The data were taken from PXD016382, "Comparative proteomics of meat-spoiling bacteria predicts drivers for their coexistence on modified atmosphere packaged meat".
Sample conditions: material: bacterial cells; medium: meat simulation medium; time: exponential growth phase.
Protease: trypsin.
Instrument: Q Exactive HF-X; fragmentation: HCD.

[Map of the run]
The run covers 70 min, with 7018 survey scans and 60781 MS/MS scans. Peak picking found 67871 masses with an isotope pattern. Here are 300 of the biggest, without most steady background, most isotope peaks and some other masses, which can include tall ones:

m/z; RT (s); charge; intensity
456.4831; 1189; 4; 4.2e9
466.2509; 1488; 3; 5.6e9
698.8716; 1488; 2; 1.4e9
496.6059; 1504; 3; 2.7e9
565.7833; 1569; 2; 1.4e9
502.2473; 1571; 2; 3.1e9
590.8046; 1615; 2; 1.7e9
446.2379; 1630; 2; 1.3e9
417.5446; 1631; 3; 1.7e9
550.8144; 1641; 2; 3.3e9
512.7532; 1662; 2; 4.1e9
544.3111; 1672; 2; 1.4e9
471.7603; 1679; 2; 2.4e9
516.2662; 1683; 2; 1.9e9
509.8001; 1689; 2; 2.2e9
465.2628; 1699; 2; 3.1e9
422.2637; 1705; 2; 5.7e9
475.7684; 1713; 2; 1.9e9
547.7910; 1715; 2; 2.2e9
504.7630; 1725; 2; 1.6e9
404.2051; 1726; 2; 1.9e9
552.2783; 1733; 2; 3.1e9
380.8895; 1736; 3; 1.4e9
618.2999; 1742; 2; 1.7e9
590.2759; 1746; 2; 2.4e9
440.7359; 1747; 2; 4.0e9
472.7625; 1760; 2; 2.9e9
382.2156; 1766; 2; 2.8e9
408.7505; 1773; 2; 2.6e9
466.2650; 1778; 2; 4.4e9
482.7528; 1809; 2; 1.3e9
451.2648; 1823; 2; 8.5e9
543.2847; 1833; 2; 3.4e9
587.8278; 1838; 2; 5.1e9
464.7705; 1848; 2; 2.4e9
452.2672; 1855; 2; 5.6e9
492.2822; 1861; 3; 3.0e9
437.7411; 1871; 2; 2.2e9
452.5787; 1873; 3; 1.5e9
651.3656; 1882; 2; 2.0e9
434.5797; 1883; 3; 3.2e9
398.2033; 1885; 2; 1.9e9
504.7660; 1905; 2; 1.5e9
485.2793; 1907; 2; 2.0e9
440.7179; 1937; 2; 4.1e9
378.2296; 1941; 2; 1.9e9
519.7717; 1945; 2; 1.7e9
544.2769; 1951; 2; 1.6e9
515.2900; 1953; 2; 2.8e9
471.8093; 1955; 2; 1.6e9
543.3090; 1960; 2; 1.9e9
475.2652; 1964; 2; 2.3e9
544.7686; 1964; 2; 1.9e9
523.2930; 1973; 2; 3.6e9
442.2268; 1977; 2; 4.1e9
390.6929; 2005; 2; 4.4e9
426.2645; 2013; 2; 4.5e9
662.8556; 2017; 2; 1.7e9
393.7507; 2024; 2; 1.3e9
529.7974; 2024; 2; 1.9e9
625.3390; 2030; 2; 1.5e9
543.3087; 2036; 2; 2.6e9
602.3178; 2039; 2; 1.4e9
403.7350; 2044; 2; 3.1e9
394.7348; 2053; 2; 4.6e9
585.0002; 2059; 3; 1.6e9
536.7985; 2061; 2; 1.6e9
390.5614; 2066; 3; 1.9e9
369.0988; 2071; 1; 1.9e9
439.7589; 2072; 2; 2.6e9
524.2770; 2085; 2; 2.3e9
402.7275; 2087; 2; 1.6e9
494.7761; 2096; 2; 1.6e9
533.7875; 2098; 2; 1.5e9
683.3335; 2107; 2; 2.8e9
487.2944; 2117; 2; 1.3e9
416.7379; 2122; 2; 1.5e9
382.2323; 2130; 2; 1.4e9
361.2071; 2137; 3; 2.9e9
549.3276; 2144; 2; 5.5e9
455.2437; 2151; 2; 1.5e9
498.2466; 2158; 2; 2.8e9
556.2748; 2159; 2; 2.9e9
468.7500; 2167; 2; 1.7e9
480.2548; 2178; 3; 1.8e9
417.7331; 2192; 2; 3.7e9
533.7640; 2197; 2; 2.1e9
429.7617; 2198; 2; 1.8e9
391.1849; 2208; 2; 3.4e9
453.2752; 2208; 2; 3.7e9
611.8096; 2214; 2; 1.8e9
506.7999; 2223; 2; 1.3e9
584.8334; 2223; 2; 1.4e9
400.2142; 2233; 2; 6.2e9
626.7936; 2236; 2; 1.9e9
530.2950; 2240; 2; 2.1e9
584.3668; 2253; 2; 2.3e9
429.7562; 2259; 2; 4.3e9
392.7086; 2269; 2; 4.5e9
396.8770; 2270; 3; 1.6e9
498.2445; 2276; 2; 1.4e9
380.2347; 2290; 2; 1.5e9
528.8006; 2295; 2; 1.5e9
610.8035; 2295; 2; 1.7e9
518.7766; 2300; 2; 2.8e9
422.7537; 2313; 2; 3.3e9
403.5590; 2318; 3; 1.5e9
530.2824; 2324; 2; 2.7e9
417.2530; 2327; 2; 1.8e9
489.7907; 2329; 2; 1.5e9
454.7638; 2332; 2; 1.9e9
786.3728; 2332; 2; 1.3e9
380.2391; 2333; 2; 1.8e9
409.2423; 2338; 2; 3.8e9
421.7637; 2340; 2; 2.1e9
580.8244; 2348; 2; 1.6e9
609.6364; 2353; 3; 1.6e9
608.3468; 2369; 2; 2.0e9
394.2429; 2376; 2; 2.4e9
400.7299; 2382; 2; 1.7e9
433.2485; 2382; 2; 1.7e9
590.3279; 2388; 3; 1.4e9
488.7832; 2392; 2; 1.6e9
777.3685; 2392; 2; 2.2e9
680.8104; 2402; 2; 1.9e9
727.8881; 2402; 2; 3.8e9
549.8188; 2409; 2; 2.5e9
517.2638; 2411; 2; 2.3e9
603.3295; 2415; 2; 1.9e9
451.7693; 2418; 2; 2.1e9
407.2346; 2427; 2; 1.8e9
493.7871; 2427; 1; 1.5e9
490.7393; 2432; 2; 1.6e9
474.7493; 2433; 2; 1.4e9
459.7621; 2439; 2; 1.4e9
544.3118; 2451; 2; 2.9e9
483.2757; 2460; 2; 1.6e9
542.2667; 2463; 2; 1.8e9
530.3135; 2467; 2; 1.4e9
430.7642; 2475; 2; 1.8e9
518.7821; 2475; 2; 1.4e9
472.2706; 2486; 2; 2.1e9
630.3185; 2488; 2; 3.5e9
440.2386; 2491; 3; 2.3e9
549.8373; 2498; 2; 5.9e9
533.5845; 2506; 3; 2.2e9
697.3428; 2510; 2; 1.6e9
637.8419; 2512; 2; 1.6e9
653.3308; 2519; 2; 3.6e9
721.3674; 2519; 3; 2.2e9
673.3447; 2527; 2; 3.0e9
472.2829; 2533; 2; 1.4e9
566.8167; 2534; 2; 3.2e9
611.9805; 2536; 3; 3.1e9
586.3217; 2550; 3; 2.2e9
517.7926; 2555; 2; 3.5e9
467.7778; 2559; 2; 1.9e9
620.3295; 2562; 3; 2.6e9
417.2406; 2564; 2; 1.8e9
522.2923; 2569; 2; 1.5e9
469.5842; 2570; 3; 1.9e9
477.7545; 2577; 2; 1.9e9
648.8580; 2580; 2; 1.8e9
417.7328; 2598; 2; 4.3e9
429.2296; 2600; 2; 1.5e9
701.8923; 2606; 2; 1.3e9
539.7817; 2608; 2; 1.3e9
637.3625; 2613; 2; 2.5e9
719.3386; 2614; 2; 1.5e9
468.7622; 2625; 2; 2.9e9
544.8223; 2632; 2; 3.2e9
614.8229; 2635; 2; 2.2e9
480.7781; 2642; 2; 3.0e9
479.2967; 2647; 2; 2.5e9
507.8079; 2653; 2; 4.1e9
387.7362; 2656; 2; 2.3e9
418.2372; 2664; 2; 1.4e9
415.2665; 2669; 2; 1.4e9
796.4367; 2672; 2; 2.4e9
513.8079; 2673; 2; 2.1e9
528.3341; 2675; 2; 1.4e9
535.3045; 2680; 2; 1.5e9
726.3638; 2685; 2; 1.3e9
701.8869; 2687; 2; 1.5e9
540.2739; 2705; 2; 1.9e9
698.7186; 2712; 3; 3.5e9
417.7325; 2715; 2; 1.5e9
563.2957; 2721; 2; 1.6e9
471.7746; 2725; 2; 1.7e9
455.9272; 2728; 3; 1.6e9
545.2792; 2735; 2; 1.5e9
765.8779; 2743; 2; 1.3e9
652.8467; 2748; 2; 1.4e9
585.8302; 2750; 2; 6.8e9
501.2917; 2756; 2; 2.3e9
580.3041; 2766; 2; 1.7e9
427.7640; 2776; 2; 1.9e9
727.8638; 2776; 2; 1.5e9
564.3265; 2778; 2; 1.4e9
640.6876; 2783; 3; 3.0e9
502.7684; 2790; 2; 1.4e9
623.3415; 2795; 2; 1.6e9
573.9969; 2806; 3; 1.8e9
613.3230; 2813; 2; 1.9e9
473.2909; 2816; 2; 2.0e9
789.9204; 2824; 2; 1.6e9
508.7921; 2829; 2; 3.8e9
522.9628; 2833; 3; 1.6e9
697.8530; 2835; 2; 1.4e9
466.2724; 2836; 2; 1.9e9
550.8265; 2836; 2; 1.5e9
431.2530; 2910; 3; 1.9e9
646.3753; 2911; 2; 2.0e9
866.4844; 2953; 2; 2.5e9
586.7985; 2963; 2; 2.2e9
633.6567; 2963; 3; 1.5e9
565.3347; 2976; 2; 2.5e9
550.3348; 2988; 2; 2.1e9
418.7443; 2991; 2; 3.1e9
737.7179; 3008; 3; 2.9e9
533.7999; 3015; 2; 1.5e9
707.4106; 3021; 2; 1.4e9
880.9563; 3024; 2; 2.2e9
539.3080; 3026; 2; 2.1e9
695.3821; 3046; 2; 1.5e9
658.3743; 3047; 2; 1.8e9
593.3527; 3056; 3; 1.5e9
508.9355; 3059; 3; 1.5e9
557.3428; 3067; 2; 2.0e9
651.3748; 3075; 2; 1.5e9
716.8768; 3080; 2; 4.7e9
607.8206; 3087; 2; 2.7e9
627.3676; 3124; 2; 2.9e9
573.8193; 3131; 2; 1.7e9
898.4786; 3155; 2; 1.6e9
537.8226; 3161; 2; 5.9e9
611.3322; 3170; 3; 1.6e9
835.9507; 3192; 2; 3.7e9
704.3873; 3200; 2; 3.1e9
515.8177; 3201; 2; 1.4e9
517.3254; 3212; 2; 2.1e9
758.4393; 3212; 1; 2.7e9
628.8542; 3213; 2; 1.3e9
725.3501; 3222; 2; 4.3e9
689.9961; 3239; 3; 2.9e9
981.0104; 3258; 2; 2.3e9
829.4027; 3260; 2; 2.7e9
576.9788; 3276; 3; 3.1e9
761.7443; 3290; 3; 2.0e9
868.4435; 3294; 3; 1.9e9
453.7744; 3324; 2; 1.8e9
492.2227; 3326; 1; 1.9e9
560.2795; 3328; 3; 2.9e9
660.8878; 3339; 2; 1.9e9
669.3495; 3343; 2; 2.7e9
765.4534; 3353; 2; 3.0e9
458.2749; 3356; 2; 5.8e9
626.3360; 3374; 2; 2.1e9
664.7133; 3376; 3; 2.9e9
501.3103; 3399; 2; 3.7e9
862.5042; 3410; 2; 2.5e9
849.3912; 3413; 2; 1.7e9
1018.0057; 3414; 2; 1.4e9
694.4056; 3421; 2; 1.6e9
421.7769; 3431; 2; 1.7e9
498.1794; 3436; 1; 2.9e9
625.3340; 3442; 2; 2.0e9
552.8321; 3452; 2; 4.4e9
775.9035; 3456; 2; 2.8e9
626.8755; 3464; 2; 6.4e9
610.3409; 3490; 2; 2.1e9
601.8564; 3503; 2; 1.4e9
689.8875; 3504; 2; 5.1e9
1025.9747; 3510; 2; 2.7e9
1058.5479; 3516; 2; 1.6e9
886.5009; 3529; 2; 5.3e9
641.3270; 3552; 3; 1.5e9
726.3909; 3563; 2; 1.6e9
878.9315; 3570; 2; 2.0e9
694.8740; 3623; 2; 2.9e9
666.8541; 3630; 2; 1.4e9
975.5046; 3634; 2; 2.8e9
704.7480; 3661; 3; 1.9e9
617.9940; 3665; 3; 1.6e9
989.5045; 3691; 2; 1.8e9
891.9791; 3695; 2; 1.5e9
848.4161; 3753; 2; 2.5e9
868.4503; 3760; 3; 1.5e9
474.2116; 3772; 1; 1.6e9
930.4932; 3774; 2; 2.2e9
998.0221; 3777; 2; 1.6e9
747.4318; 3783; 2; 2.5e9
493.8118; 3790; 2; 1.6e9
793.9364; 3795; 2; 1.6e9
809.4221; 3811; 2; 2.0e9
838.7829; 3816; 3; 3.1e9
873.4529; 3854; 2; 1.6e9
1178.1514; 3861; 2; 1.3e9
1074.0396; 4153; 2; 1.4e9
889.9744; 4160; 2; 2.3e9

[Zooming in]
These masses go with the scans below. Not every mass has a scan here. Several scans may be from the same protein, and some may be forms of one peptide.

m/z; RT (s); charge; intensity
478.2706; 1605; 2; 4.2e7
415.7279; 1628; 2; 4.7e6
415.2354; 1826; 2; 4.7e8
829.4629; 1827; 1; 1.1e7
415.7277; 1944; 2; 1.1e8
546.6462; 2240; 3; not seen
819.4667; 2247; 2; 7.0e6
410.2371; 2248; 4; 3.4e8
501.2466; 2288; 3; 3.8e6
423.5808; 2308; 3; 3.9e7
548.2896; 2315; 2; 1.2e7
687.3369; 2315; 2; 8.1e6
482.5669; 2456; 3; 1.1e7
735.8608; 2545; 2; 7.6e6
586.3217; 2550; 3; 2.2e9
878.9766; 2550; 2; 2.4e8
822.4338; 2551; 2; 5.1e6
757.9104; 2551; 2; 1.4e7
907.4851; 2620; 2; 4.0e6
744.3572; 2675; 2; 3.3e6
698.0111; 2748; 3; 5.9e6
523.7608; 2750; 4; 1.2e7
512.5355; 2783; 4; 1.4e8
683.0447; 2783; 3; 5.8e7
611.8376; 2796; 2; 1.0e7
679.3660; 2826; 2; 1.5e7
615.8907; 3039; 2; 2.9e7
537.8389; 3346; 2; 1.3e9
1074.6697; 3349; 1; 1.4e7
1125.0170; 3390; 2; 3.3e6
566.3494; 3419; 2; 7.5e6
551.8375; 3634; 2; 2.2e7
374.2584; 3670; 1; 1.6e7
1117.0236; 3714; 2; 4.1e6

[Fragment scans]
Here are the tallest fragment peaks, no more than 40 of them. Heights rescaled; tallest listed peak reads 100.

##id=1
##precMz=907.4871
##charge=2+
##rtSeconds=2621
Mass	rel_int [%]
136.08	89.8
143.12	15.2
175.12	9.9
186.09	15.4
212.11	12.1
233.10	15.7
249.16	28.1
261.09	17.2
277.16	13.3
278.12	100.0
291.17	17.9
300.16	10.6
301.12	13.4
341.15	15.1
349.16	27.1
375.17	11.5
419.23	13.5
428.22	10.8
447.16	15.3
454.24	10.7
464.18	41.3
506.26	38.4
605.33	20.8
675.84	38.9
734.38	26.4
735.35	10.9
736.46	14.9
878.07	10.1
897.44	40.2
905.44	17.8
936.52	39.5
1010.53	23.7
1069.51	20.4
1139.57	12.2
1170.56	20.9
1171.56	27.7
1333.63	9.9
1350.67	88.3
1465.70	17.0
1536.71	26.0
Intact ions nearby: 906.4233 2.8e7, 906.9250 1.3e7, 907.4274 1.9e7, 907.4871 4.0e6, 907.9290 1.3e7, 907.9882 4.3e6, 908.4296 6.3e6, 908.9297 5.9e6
Best candidate: unknown

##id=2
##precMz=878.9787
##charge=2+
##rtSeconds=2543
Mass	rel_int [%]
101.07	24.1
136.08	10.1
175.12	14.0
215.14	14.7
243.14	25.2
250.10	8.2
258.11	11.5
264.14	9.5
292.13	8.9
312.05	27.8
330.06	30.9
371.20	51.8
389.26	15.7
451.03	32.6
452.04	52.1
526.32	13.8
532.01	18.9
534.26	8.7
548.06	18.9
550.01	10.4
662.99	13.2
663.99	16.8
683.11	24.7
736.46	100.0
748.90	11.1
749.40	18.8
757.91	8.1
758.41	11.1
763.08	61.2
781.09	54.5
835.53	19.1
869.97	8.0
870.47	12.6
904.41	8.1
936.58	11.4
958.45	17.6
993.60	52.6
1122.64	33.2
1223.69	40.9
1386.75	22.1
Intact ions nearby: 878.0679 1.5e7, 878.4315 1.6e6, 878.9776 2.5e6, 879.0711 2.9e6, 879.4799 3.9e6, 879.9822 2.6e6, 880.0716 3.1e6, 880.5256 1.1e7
Best candidate: IEQYTEGTVPLHTLR
Confidence: near certain
From: Small ribosomal subunit protein uS3 (rpsC, A0AB35G0I9)
What each peak is:
101.07  imm. Q
136.08  imm. Y
175.12  y1
215.14  a2
243.14  b2
258.11  int. EQ
264.14  int. QY-28
292.13  int. QY
371.20  b3
389.26  y3
526.32  y4
534.26  b4
736.46  y6
748.90  y13-18^2
749.40  y13-17^2
757.91  y13^2
758.41  y13^2 13C
835.53  y7
869.97  precursor-18^2
870.47  precursor-18^2 13C
904.41  b8-18
936.58  y8
993.60  y9
1122.64  y10
1223.69  y11
1386.75  y12

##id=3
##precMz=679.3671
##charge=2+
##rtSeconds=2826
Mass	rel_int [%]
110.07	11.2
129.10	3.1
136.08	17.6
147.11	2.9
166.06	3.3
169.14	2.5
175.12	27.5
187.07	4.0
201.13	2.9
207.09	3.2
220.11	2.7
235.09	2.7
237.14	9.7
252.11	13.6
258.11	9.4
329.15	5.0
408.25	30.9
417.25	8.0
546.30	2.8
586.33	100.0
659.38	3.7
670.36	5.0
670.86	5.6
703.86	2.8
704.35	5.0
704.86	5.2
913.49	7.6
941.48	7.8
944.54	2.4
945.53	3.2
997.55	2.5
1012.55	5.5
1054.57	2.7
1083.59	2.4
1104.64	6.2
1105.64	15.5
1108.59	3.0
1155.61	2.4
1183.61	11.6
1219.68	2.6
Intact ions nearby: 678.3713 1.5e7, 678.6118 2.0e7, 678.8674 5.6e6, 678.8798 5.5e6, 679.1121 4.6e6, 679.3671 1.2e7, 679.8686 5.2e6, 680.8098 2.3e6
Best candidate: ADAAVDRIEIER
Confidence: near certain
From: Small ribosomal subunit protein uS3 (rpsC, A0AB35G0I9)
What each peak is:
175.12  y1
187.07  b2
258.11  b3
329.15  b4
408.25  y6^2
417.25  y3
546.30  y4
586.33  y10^2
659.38  y5
670.36  precursor-18^2
670.86  precursor-17^2
913.49  y7-17
941.48  b9
1012.55  y8-17
1054.57  b10
1083.59  y9-17
1155.61  a11
1183.61  b11

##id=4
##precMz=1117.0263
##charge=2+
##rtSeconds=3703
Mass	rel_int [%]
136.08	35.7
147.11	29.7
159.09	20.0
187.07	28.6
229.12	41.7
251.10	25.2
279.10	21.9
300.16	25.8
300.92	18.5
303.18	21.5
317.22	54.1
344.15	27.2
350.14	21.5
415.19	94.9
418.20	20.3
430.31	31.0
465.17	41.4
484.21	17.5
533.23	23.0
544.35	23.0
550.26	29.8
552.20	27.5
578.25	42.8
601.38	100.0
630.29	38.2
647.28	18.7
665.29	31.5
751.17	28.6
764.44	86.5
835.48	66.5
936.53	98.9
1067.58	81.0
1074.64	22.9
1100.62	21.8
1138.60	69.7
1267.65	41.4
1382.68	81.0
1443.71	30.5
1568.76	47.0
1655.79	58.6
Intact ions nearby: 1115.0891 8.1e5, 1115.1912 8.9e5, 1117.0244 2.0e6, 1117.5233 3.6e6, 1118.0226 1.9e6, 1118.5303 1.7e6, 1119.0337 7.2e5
Best candidate: ADIDYSWDEAMTAYGNLGIK
Confidence: near certain
From: Small ribosomal subunit protein uS3 (rpsC, A0AB35G0I9)
What each peak is:
136.08  imm. Y
147.11  y1
159.09  imm. W
187.07  b2
229.12  int. DI
251.10  int. YS
279.10  int. DY
300.16  b3
317.22  y3
344.15  int. DID
415.19  b4
430.31  y4
544.35  y5
550.26  a5
578.25  b5
601.38  y6
647.28  b6-18
665.29  b6
764.44  y7
835.48  y8
936.53  y9
1067.58  y10
1138.60  y11
1267.65  y12
1382.68  y13
1568.76  y14
1655.79  y15

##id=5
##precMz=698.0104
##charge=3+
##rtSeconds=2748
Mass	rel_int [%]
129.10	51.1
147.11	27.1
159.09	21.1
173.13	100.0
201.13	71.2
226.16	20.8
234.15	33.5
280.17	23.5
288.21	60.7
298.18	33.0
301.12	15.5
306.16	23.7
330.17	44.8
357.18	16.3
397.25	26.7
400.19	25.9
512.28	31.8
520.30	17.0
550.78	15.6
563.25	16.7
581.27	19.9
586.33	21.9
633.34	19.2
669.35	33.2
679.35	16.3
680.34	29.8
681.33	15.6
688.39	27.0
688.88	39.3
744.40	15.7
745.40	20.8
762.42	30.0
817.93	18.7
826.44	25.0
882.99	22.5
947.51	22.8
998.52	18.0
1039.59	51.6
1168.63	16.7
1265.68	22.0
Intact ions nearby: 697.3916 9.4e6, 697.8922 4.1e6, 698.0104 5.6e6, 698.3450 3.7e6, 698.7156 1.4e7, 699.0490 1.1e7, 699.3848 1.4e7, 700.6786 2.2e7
Best candidate: WFADKADYANQLHEDLR
Confidence: toss-up
From: Small ribosomal subunit protein uS3 (rpsC, A0AB35G0I9), if the peptide is right
What each peak is:
159.09  imm. W
288.21  y2
306.16  a2

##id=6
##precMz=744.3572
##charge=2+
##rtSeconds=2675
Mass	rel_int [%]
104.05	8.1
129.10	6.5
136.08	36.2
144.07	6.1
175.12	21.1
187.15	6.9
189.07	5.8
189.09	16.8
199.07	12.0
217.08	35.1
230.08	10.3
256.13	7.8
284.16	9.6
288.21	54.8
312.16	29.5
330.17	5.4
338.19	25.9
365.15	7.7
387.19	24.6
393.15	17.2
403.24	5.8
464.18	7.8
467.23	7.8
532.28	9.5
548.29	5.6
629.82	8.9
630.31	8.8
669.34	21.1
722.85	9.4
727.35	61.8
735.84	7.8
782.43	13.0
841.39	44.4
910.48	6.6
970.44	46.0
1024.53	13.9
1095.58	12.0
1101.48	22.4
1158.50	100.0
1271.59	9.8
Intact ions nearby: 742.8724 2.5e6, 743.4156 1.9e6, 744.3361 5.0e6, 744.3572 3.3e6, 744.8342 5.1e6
Best candidate: (+43.01)-ADYANQLHEDLR
Confidence: likely
From: Small ribosomal subunit protein uS3 (rpsC, A0AB35G0I9), if the peptide is right
What each peak is:
136.08  imm. Y
175.12  y1
230.08  b2
288.21  y2
365.15  a3
393.15  b3
403.24  y3
464.18  b4
532.28  y4
548.29  y9^2
629.82  y10^2
669.34  y5
735.84  precursor-17^2
782.43  y6
910.48  y7
1024.53  y8
1095.58  y9

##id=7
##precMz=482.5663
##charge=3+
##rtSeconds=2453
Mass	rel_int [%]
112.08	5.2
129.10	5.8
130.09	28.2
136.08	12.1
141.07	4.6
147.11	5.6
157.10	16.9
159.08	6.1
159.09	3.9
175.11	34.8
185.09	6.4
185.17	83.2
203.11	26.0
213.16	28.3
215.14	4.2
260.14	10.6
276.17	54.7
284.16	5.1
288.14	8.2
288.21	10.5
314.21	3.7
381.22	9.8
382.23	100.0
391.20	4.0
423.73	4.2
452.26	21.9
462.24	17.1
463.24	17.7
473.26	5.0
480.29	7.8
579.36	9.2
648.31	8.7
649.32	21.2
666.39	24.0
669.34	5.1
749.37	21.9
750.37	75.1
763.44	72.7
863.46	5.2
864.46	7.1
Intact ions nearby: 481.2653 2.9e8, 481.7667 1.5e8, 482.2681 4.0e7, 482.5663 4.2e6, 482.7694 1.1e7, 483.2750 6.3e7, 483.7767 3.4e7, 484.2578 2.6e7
Best candidate: none found

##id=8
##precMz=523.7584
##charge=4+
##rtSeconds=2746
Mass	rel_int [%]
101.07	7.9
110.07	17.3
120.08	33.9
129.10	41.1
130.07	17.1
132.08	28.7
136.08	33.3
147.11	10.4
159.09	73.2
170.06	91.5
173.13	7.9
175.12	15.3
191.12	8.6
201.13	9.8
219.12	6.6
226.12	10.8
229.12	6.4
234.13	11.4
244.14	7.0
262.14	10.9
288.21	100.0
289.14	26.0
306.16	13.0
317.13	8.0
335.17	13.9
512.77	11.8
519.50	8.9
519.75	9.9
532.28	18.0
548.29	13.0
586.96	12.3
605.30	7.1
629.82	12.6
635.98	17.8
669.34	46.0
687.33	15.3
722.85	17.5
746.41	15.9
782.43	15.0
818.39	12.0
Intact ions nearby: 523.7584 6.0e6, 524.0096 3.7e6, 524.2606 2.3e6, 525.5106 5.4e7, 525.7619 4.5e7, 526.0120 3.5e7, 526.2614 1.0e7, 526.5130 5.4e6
Best candidate: WFADKADYANQLHEDLR
Confidence: near certain
From: Small ribosomal subunit protein uS3 (rpsC, A0AB35G0I9)
What each peak is:
101.07  imm. Q
110.07  imm. H
120.08  imm. F
136.08  imm. Y
159.09  imm. W
175.12  y1
191.12  int. FA-28
201.13  int. DL-28
219.12  int. FA
229.12  int. DL
288.21  y2
306.16  a2
335.17  y5^2
512.77  y8^2
519.50  precursor-17^4
519.75  precursor-17^4 13C
532.28  y4
548.29  y9^2
586.96  y15^3
629.82  y10^2
635.98  y16^3
669.34  y5
687.33  y11^2
722.85  y12^2
782.43  y6

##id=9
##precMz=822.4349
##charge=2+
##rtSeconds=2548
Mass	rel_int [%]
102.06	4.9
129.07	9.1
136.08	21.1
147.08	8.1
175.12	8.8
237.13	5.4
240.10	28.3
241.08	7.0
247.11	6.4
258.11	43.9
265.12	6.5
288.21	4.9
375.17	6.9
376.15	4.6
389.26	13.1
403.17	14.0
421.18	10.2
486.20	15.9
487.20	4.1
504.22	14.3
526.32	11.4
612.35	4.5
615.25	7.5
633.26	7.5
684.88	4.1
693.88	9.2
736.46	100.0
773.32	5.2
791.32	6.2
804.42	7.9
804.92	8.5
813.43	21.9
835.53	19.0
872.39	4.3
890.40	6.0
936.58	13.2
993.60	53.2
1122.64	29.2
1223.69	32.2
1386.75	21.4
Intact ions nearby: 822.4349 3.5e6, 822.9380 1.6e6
Compared with scan 2, the neutral mass is about 113.09 Da lighter. The two peak together, so the shorter may have broken off the longer in the ion source. Shared peaks include that scan's y4, y6, y7, y8, y9, y10, y11 and y12. Moved by the same mass: scan 2's b3 to 258.11 (b2 here), b4 to 421.18 (b3 here).
Best candidate: EQYTEGTVPLHTLR
Confidence: near certain
From: Small ribosomal subunit protein uS3 (rpsC, A0AB35G0I9)
What each peak is:
102.06  a1
136.08  imm. Y
175.12  y1
237.13  int. YT-28
240.10  b2-18
241.08  b2-17
247.11  int. YT-18
258.11  b2
265.12  int. YT
288.21  y2
389.26  y3
403.17  b3-18
421.18  b3
504.22  b4-18
526.32  y4
612.35  y11^2
633.26  b5-18
684.88  y12-18^2
693.88  y12^2
736.46  y6
791.32  b7-18
813.43  precursor-18^2
835.53  y7
890.40  b8-18
936.58  y8
993.60  y9
1122.64  y10
1223.69  y11
1386.75  y12

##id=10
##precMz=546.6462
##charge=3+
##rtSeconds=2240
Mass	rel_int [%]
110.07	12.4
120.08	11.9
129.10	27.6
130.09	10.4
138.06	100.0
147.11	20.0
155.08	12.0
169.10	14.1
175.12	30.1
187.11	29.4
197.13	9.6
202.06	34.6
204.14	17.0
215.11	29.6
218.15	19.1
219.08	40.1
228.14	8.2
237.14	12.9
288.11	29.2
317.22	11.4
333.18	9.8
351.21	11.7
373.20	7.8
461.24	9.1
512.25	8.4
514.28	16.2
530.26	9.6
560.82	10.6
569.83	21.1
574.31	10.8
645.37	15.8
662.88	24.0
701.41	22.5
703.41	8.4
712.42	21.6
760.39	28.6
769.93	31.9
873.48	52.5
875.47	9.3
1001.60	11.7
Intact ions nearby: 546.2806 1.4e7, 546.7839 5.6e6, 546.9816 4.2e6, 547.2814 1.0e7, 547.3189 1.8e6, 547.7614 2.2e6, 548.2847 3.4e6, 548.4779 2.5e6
Best candidate: VDVSVHTAKPGMVIGK
Confidence: near certain
From: Small ribosomal subunit protein uS3 (rpsC, A0AB35G0I9)
What each peak is:
110.07  imm. H
129.10  y1-18
130.09  y1-17
147.11  y1
187.11  a2
204.14  y2
215.11  b2
317.22  y3
351.21  y7^2
560.82  y11-18^2
569.83  y11^2
662.88  y13^2
701.41  y7
703.41  y14-18^2
712.42  y14^2
769.93  y15^2
1001.60  y10
Probable second peptide in the scan: AM(+15.99)LDALQDAK, 2+, precursor 546.28. Ions: y2 218.15, b2 219.08, y3 333.18, y4 461.24, y6 645.37, y7 760.39, y8 873.48

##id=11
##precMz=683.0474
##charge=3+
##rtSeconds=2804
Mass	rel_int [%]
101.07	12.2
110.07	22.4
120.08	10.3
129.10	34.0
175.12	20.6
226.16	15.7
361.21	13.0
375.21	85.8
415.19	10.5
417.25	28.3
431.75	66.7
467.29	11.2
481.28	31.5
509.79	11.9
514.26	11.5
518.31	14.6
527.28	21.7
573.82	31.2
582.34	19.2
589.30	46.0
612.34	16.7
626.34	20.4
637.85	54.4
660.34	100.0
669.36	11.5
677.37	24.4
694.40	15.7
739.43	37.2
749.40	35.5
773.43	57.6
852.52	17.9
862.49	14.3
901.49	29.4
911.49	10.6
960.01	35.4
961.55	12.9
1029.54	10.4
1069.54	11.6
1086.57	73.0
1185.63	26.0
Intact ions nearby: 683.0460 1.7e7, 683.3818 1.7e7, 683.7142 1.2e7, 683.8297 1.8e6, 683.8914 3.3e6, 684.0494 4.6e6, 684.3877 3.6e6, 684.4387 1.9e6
Best candidate: KPDLSAHLVGQQIAGDLER
Confidence: near certain
From: Small ribosomal subunit protein uS3 (rpsC, A0AB35G0I9)
What each peak is:
101.07  imm. Q
110.07  imm. H
175.12  y1
226.16  b2
375.21  b7^2
415.19  int. GDLE
417.25  y3
431.75  b8^2
481.28  b9^2
509.79  b10^2
573.82  b11^2
589.30  y5
612.34  b6
637.85  b12^2
660.34  y6
677.37  precursor-17^3
694.40  b13^2
749.40  b7
773.43  y7
862.49  b8
901.49  y8
911.49  y17^2
960.01  y18^2
1029.54  y9
1069.54  y10-17
1086.57  y10
1185.63  y11
Probable second peptide in the scan: VDADLIIVGAHSR, 2+, precursor 683.39. Ions: b5 514.26, y5 527.28, y6 626.34, y7 739.43, y8 852.52

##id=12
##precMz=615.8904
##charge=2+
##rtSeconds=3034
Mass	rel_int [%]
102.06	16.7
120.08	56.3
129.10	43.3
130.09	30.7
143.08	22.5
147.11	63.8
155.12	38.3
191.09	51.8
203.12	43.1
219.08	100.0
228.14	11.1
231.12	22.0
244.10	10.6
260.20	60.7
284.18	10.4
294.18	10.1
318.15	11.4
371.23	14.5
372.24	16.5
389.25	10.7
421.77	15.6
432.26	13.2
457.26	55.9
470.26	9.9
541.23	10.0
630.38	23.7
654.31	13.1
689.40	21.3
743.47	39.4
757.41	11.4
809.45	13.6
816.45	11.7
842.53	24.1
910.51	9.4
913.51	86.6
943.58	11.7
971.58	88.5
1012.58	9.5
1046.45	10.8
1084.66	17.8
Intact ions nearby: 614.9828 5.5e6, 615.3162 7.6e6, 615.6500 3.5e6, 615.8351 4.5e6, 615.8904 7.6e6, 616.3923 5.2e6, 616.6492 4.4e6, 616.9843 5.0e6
Best candidate: RVFINIVEIK
Confidence: near certain
From: Small ribosomal subunit protein uS3 (rpsC, A0AB35G0I9)
What each peak is:
102.06  imm. E
120.08  imm. F
129.10  y1-18
130.09  y1-17
147.11  y1
228.14  int. IN
260.20  y2
371.23  y3-18
372.24  b6^2
389.25  y3
421.77  b7^2
630.38  b5
743.47  b6
842.53  b7
943.58  a8
971.58  b8
1084.66  b9

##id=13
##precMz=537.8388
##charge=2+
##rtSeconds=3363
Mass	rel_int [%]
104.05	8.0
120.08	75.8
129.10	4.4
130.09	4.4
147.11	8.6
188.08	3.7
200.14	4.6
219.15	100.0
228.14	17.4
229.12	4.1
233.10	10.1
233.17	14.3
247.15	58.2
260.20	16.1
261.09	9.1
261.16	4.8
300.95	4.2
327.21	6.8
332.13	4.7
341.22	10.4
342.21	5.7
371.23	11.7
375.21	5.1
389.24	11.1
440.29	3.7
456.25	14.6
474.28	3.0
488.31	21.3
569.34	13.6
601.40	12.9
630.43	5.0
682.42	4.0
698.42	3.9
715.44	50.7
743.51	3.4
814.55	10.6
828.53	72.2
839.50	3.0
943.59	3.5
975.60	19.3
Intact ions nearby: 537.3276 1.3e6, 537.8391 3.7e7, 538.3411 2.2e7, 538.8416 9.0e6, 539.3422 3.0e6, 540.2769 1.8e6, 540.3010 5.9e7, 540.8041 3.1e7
Compared with scan 12, this peptide measures about 156.10 Da lighter. Shared peaks include scan 12's y1, y2 and y3. Moved by the same mass: scan 12's b5 to 474.28 (b4 here).
Best candidate: VFINIVEIK
Confidence: near certain
From: Small ribosomal subunit protein uS3 (rpsC, A0AB35G0I9)
What each peak is:
120.08  imm. F
129.10  y1-18
130.09  y1-17
147.11  y1
200.14  int. IN-28
219.15  a2
228.14  int. IN
229.12  int. VE
233.17  int. FI-28
247.15  b2
260.20  y2
261.16  int. FI
327.21  int. NIV
341.22  int. INI
342.21  int. IVE
371.23  y3-18
375.21  int. FIN
389.24  y3
440.29  int. INIV
456.25  int. NIVE
474.28  b4
488.31  y4
601.40  y5
698.42  y6-17
715.44  y6
828.53  y7
975.60  y8
Probable second peptide in the scan: MEALVLTGIK, 2+, precursor 537.82. Ions: b2 261.09, b3 332.13, y6 630.43, y7 743.51, y8 814.55, y9 943.59

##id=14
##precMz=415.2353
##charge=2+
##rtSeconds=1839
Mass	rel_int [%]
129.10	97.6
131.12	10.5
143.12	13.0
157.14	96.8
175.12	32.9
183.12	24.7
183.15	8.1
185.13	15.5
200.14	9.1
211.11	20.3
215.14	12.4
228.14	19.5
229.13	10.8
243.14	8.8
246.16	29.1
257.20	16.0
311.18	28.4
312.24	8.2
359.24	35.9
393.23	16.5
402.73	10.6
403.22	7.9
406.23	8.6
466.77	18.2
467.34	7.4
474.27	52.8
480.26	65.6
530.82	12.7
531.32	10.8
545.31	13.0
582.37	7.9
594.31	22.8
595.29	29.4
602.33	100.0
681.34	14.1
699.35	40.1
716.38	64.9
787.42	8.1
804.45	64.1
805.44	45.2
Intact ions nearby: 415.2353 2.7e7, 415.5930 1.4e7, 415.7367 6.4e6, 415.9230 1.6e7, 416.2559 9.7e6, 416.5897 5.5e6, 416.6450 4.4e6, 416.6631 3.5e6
Best candidate: LNGADIAR
Confidence: near certain
From: Small ribosomal subunit protein uS3 (rpsC, A0AB35G0I9)
What each peak is:
175.12  y1
200.14  a2
211.11  b2-17
228.14  b2
229.13  y2-17
246.16  y2
359.24  y3
406.23  precursor-18^2
474.27  y4
545.31  y5
602.33  y6
699.35  y7-17
716.38  y7
Probable second peptide in the scan: ALKKPLNSFAR, 3+, precursor 415.59. Ions: b2 185.13, y3 393.23, y4 480.26, y5 594.31, y7 804.45

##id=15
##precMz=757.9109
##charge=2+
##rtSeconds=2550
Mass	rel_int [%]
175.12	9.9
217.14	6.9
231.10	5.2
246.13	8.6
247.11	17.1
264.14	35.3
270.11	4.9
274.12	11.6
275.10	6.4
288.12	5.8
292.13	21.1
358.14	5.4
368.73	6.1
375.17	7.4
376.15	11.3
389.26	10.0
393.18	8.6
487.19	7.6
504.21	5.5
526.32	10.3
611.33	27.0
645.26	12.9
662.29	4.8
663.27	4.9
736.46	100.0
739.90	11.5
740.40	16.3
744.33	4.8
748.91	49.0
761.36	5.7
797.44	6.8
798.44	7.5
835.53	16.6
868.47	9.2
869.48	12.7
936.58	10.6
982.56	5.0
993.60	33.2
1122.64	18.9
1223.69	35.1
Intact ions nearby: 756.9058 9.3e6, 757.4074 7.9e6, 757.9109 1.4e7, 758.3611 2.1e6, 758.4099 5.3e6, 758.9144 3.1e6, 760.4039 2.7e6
Compared with scan 9, this peptide measures about 129.05 Da lighter. The two peak together, so the shorter may have broken off the longer in the ion source. Recurring here: that scan's y3, y4, y6, y7, y8, y9, y10 and y11. Moved by the same mass: that scan's b3 to 292.13 (b2 here).
Best candidate: QYTEGTVPLHTLR
Confidence: near certain
From: Small ribosomal subunit protein uS3 (rpsC, A0AB35G0I9)
What each peak is:
175.12  y1
231.10  int. TE
264.14  a2
270.11  int. TEG-18
274.12  b2-18
275.10  b2-17
288.12  int. TEG
292.13  b2
368.73  y6^2
375.17  b3-18
376.15  b3-17
389.26  y3
393.18  b3
504.21  b4-18
526.32  y4
662.29  b6-18
663.27  b6-17
736.46  y6
748.91  precursor-18^2
761.36  b7-18
835.53  y7
936.58  y8
993.60  y9
1122.64  y10
1223.69  y11

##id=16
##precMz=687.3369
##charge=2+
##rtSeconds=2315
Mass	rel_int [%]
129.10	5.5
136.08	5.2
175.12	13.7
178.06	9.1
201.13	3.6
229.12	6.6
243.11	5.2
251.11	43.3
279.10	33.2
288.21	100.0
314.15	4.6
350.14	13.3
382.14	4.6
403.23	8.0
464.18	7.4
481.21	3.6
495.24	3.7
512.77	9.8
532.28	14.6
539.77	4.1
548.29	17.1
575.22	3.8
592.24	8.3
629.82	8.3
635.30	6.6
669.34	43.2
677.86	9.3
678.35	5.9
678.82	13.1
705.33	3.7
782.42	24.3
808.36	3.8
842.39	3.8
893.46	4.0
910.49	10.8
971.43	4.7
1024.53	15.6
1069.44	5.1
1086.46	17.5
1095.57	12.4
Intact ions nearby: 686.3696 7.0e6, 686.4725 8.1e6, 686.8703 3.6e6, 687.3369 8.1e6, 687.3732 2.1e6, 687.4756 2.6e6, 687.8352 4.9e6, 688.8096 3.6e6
Relative to scan 8, the neutral mass is about 718.35 Da lighter. The peaks in common include scan 8's y1, y2, y4, y5, y6, y8^2, y9^2 and y10^2.
Best candidate: DYANQLHEDLR
Confidence: near certain
From: Small ribosomal subunit protein uS3 (rpsC, A0AB35G0I9)
What each peak is:
136.08  imm. Y
175.12  y1
201.13  int. DL-28
229.12  int. DL
243.11  int. NQ
251.11  a2
279.10  b2
288.21  y2
314.15  int. ANQ
350.14  b3
382.14  int. HED
403.23  y3
464.18  b4
512.77  y8^2
532.28  y4
539.77  y9-17^2
548.29  y9^2
575.22  b5-17
592.24  b5
629.82  y10^2
669.34  y5
678.82  precursor-17^2
705.33  b6
782.42  y6
842.39  b7
893.46  y7-17
910.49  y7
971.43  b8
1024.53  y8
1069.44  b9-17
1086.46  b9
1095.57  y9

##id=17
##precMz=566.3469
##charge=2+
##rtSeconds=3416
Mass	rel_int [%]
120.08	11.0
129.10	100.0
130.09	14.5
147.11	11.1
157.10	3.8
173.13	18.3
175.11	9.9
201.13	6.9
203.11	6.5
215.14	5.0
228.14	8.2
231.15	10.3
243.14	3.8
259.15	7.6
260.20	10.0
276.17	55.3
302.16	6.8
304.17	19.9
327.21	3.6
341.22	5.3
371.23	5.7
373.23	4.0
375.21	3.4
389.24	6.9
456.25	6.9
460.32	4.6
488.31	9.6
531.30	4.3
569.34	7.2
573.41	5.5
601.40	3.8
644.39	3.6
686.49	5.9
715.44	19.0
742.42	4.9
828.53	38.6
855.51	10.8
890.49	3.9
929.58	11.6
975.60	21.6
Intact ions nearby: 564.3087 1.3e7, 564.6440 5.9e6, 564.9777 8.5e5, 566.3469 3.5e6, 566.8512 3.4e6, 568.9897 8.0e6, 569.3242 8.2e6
Compared with scan 13, this peptide measures about 57.02 Da heavier. Shared peaks include scan 13's y1, y2, y3, y4, y5, y6, y7 and y8. Shifted by that mass: that scan's b2 to 304.17, b4 to 531.30.
Best candidate: (+57.02)-VFINIVEIK
Confidence: very likely
From: Small ribosomal subunit protein uS3 (rpsC, A0AB35G0I9)
What each peak is:
120.08  imm. F
129.10  a1
130.09  y1-17
147.11  y1
157.10  b1
215.14  int. EI-28
228.14  int. IN
243.14  int. EI
260.20  y2
276.17  a2
304.17  b2
327.21  int. NIV
341.22  int. INI
371.23  y3-18
375.21  int. FIN
389.24  y3
456.25  int. NIVE
488.31  y4
531.30  b4
601.40  y5
644.39  b5
715.44  y6
828.53  y7
975.60  y8

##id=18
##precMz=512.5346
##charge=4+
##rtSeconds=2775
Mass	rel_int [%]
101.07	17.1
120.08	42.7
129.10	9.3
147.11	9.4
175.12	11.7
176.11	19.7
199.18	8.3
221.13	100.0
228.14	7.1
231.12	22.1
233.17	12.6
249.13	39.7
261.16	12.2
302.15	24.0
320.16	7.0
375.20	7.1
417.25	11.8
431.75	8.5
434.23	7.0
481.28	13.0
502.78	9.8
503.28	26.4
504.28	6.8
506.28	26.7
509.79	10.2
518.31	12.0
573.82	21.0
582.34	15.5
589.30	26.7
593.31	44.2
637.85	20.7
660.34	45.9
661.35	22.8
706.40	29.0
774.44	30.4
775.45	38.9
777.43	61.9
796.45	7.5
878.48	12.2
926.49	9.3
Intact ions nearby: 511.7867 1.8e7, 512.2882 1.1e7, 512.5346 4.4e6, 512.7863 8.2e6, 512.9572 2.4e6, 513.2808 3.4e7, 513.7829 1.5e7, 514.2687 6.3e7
Same neutral mass as scan 11, at another charge and at about the same time. Recurring here: that scan's b9^2, b10^2, b11^2, b12^2, y1, y3, y5 and y6.
Best candidate: KPDLSAHLVGQQIAGDLER
Confidence: near certain
From: Small ribosomal subunit protein uS3 (rpsC, A0AB35G0I9)
What each peak is:
101.07  imm. Q
175.12  y1
375.20  b7^2
417.25  y3
431.75  b8^2
481.28  b9^2
509.79  b10^2
573.82  b11^2
589.30  y5
637.85  b12^2
660.34  y6
Probable second peptide in the scan: FTALSPSFR, 2+, precursor 513.28. Ions: b2 249.13, b3 320.16, y4 506.28, y5 593.31, y6 706.40, y7 777.43, y8 878.48

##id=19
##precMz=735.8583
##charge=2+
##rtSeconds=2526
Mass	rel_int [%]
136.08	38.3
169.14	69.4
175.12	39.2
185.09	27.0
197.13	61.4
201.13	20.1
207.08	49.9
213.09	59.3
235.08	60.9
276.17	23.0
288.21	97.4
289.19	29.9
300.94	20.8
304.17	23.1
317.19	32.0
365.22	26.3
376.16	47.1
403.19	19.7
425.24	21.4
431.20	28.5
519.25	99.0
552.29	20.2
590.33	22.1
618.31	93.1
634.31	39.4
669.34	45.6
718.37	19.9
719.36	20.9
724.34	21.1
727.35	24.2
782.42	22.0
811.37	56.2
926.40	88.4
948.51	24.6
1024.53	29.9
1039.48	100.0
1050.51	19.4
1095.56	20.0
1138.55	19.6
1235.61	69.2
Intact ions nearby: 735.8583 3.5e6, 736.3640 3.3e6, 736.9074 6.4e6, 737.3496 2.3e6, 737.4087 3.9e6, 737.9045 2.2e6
Relative to scan 16, the neutral mass is about 97.04 Da heavier. Recurring here: that scan's y1, y2, y5, y6, y8 and y9.
Best candidate: (+26.02)-ADYANQLHEDLR
Confidence: likely
From: Small ribosomal subunit protein uS3 (rpsC, A0AB35G0I9), if the peptide is right
What each peak is:
136.08  imm. Y
175.12  y1
185.09  a2
213.09  b2
288.21  y2
376.16  b3
669.34  y5
727.35  precursor-17^2
782.42  y6
1024.53  y8
1095.56  y9

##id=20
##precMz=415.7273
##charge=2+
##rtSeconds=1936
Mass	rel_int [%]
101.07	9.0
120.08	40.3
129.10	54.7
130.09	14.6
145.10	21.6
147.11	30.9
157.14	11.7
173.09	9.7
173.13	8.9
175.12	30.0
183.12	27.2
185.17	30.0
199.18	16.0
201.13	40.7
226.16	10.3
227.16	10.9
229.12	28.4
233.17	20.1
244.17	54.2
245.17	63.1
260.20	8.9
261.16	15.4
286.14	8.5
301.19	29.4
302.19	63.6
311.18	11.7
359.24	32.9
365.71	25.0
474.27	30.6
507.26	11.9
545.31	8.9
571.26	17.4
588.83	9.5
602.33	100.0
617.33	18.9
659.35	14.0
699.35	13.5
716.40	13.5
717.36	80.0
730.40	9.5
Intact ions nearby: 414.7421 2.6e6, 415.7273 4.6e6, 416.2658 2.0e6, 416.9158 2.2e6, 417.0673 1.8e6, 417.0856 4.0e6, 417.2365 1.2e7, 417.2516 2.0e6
Relative to scan 14, this peptide measures about 0.98 Da heavier. The peaks in common include scan 14's y1, y3, y4, y5 and y6. Shifted by that mass: that scan's b2 to 229.12, y7 to 717.36.
Best candidate: LN(+0.98)GADIAR
Confidence: very likely
Competing matches: IDGAGELR [long shot]
The fragments do not clearly separate these candidates.
From: Small ribosomal subunit protein uS3 (rpsC, A0AB35G0I9)
What each peak is (best match):
175.12  y1
201.13  a2
229.12  b2
286.14  b3
359.24  y3
474.27  y4
545.31  y5
602.33  y6
699.35  y7-18
717.36  y7

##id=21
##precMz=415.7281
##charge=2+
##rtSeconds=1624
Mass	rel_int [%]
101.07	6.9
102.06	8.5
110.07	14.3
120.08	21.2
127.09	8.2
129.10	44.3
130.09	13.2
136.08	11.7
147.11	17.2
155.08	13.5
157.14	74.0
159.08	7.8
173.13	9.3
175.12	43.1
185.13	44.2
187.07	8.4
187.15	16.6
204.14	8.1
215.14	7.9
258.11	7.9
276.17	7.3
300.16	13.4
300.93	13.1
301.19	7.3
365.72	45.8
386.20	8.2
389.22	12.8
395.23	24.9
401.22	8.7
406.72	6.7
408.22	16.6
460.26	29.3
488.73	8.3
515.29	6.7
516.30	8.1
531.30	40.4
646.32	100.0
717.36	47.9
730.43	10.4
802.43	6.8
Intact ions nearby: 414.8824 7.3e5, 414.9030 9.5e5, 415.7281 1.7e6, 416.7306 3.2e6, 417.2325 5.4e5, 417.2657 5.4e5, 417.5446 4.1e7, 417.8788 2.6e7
Best candidate: LADAAVDR
Confidence: near certain
From: Small ribosomal subunit protein uS3 (rpsC, A0AB35G0I9)
What each peak is:
157.14  a2
159.08  int. AD-28
175.12  y1
185.13  b2
187.07  int. AD
258.11  int. ADA
300.16  b3
389.22  y3
406.72  precursor-18^2
460.26  y4
531.30  y5
646.32  y6
717.36  y7

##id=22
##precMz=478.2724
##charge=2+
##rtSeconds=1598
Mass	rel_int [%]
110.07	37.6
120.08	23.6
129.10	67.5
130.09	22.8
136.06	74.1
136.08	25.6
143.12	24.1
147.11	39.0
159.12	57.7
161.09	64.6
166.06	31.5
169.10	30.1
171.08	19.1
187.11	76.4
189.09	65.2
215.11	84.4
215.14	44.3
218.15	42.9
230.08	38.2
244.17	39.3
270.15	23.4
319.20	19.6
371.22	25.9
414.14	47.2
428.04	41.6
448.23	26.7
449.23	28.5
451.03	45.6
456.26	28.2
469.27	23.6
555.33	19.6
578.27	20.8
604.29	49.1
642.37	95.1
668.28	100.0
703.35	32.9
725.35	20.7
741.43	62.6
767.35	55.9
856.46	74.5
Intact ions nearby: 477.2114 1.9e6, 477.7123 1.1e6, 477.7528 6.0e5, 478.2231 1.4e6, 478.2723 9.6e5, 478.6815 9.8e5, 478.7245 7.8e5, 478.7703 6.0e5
Compared with scan 10, this peptide measures about 682.39 Da lighter. Shared peaks include scan 10's b2 and y1. Shifted by that mass, divided by the ion's charge: that scan's y14^2 to 371.22 (y7^2 here).
Best candidate: VDVSVHTAK
Confidence: near certain
From: Small ribosomal subunit protein uS3 (rpsC, A0AB35G0I9)
What each peak is:
110.07  imm. H
129.10  y1-18
130.09  y1-17
147.11  y1
187.11  a2
215.11  b2
218.15  y2
319.20  y3
371.22  y7^2
456.26  y4
555.33  y5
642.37  y6
741.43  y7
856.46  y8

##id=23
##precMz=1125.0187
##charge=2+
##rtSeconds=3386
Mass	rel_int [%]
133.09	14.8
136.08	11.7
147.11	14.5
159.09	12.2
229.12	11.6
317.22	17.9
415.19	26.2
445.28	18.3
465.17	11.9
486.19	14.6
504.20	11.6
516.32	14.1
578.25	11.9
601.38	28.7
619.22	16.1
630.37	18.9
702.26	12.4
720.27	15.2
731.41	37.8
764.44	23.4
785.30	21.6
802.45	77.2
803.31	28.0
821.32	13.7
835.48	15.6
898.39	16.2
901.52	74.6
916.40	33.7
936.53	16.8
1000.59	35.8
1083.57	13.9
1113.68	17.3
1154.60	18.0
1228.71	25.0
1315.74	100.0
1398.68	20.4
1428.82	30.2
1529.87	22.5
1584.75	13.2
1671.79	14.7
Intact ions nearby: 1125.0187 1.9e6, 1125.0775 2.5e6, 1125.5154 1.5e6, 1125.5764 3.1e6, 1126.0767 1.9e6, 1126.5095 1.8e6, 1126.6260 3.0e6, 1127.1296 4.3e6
Relative to scan 4, the neutral mass is about 15.98 Da heavier. Recurring here: scan 4's b4, b5, y1, y3, y6, y7, y8 and y9. Shifted by that mass: scan 4's y10 to 1083.57, y11 to 1154.60, y13 to 1398.68, y14 to 1584.75, y15 to 1671.79.
Best candidate: ADIDYSWDEAM(+15.99)TAYGNLGIK
Confidence: near certain
From: Small ribosomal subunit protein uS3 (rpsC, A0AB35G0I9)
What each peak is:
136.08  imm. Y
147.11  y1
159.09  imm. W
317.22  y3
415.19  b4
578.25  b5
601.38  y6
764.44  y7
835.48  y8
936.53  y9
1083.57  y10
1154.60  y11
1398.68  y13
1584.75  y14
1671.79  y15
Probable second peptide in the scan: SGETEDTTISDLVVATNAGQIK, 2+, precursor 1125.08. Ions: y4 445.28, b5 504.20, y5 516.32, b6 619.22, y6 630.37, b7 720.27, y7 731.41, y8 802.45, y9 901.52, y10 1000.59, y11 1113.68, y12 1228.71, y13 1315.74, y14 1428.82, y15 1529.87

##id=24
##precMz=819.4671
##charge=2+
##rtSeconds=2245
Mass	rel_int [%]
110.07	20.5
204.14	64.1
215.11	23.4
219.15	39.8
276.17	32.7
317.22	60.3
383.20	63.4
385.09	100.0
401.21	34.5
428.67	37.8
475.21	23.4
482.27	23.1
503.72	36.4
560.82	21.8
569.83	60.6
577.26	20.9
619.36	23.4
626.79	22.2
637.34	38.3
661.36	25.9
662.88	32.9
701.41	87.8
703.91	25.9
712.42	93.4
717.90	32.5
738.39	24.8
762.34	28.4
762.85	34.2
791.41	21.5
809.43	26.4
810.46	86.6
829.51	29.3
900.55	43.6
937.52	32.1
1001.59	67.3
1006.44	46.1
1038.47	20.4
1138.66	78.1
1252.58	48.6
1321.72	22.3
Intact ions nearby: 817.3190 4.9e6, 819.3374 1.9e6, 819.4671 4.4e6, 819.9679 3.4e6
Same neutral mass as scan 10, in a different charge state and at about the same time. Recurring here: that scan's b2, y2, y3, y7, y10, y11^2, y13^2 and y14^2.
Best candidate: VDVSVHTAKPGMVIGK
Confidence: near certain
From: Small ribosomal subunit protein uS3 (rpsC, A0AB35G0I9)
What each peak is:
110.07  imm. H
204.14  y2
215.11  b2
317.22  y3
383.20  b4-18
401.21  b4
482.27  b5-18
560.82  y11-18^2
569.83  y11^2
619.36  y12^2
637.34  b6
661.36  b13^2
662.88  y13^2
701.41  y7
703.91  y14-17^2
712.42  y14^2
717.90  b14^2
738.39  b7
791.41  b8-18
809.43  b8
810.46  precursor-18^2
829.51  y8
900.55  y9
937.52  b9
1001.59  y10
1138.66  y11
1321.72  b13

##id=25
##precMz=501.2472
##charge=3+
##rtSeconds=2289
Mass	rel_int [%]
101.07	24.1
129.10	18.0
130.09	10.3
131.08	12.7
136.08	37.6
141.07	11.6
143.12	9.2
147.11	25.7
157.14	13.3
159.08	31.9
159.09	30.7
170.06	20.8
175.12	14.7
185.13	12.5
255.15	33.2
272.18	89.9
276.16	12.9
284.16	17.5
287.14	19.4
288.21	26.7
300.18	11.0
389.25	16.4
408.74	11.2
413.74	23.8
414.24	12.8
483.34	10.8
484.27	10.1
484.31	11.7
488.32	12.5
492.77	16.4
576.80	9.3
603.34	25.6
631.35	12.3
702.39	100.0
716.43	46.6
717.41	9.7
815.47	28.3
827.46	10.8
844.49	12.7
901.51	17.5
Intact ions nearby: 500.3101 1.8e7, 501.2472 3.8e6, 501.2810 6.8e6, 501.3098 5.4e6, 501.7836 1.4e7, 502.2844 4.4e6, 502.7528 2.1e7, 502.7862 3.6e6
Best candidate: unassigned

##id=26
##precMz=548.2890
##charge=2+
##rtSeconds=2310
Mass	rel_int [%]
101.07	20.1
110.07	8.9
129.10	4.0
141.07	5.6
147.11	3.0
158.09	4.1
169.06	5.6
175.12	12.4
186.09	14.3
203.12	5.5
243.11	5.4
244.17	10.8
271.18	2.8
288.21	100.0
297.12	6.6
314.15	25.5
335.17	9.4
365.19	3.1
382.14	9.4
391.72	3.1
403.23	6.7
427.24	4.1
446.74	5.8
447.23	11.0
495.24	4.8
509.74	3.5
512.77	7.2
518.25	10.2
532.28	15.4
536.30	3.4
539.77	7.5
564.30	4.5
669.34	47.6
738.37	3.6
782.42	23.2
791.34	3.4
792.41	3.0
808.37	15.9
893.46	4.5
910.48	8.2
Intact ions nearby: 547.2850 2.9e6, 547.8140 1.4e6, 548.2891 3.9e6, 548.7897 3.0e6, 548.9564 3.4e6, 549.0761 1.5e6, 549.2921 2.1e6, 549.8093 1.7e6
Relative to scan 16, this peptide measures about 278.10 Da lighter. Recurring here: scan 16's y1, y2, y3, y4, y5, y6, y7 and y8^2. Moved by the same mass: that scan's b4 to 186.09 (b2 here), b5 to 314.15 (b3 here), b6 to 427.24 (b4 here), b7 to 564.30 (b5 here), b9 to 808.37 (b7 here).
Best candidate: ANQLHEDLR
Confidence: near certain
From: Small ribosomal subunit protein uS3 (rpsC, A0AB35G0I9)
What each peak is:
101.07  imm. Q
110.07  imm. H
158.09  a2
169.06  b2-17
175.12  y1
186.09  b2
243.11  int. NQ
271.18  y2-17
288.21  y2
297.12  b3-17
314.15  b3
335.17  y5^2
382.14  int. HED
391.72  y6^2
403.23  y3
427.24  b4
446.74  y7-18^2
447.23  y7-17^2
512.77  y8^2
532.28  y4
536.30  a5
539.77  precursor-17^2
564.30  b5
669.34  y5
782.42  y6
791.34  b7-17
808.37  b7
893.46  y7-17
910.48  y7

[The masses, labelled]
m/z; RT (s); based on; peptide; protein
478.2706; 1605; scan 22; VDVSVHTAK; rpsC
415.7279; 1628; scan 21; LADAAVDR; rpsC
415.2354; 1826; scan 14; LNGADIAR; rpsC
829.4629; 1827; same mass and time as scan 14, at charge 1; LNGADIAR; rpsC
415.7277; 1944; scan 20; LN(+0.98)GADIAR; rpsC
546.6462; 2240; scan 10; VDVSVHTAKPGMVIGK; rpsC
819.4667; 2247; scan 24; VDVSVHTAKPGMVIGK; rpsC
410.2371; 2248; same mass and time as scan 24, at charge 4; VDVSVHTAKPGMVIGK; rpsC
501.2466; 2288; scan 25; unassigned; -
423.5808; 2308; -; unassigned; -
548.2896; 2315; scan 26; ANQLHEDLR; rpsC
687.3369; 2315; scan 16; DYANQLHEDLR; rpsC
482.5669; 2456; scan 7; unassigned; -
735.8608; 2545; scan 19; (+26.02)-ADYANQLHEDLR (uncertain); rpsC, if the peptide is right
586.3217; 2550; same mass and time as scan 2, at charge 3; IEQYTEGTVPLHTLR; rpsC
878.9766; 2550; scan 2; IEQYTEGTVPLHTLR; rpsC
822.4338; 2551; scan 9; EQYTEGTVPLHTLR; rpsC
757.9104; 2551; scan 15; QYTEGTVPLHTLR; rpsC
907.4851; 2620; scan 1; unassigned; -
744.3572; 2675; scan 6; (+43.01)-ADYANQLHEDLR (uncertain); rpsC, if the peptide is right
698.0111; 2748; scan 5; WFADKADYANQLHEDLR (uncertain); rpsC, if the peptide is right
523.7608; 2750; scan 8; WFADKADYANQLHEDLR; rpsC
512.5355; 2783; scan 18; KPDLSAHLVGQQIAGDLER; rpsC
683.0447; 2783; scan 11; KPDLSAHLVGQQIAGDLER; rpsC
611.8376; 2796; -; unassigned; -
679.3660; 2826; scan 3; ADAAVDRIEIER; rpsC
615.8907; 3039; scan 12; RVFINIVEIK; rpsC
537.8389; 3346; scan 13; VFINIVEIK; rpsC
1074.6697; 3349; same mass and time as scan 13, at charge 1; VFINIVEIK; rpsC
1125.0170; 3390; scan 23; ADIDYSWDEAM(+15.99)TAYGNLGIK; rpsC
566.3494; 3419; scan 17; (+57.02)-VFINIVEIK; rpsC
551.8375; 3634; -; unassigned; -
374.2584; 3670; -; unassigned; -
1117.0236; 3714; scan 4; ADIDYSWDEAMTAYGNLGIK; rpsC

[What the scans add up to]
- Scans 2, 3, 4, 8, 9, 10, 11, 12, 13, 14, 15, 16, 17, 18, 20, 21, 22, 23, 24 and 26: 15 peptides of Small ribosomal subunit protein uS3 (rpsC, A0AB35G0I9). These scans cover residues 22-38, 47-59, 65-80, 106-134 and 165-207 of its 223 residues. Scans 5, 6 and 19 may belong here too.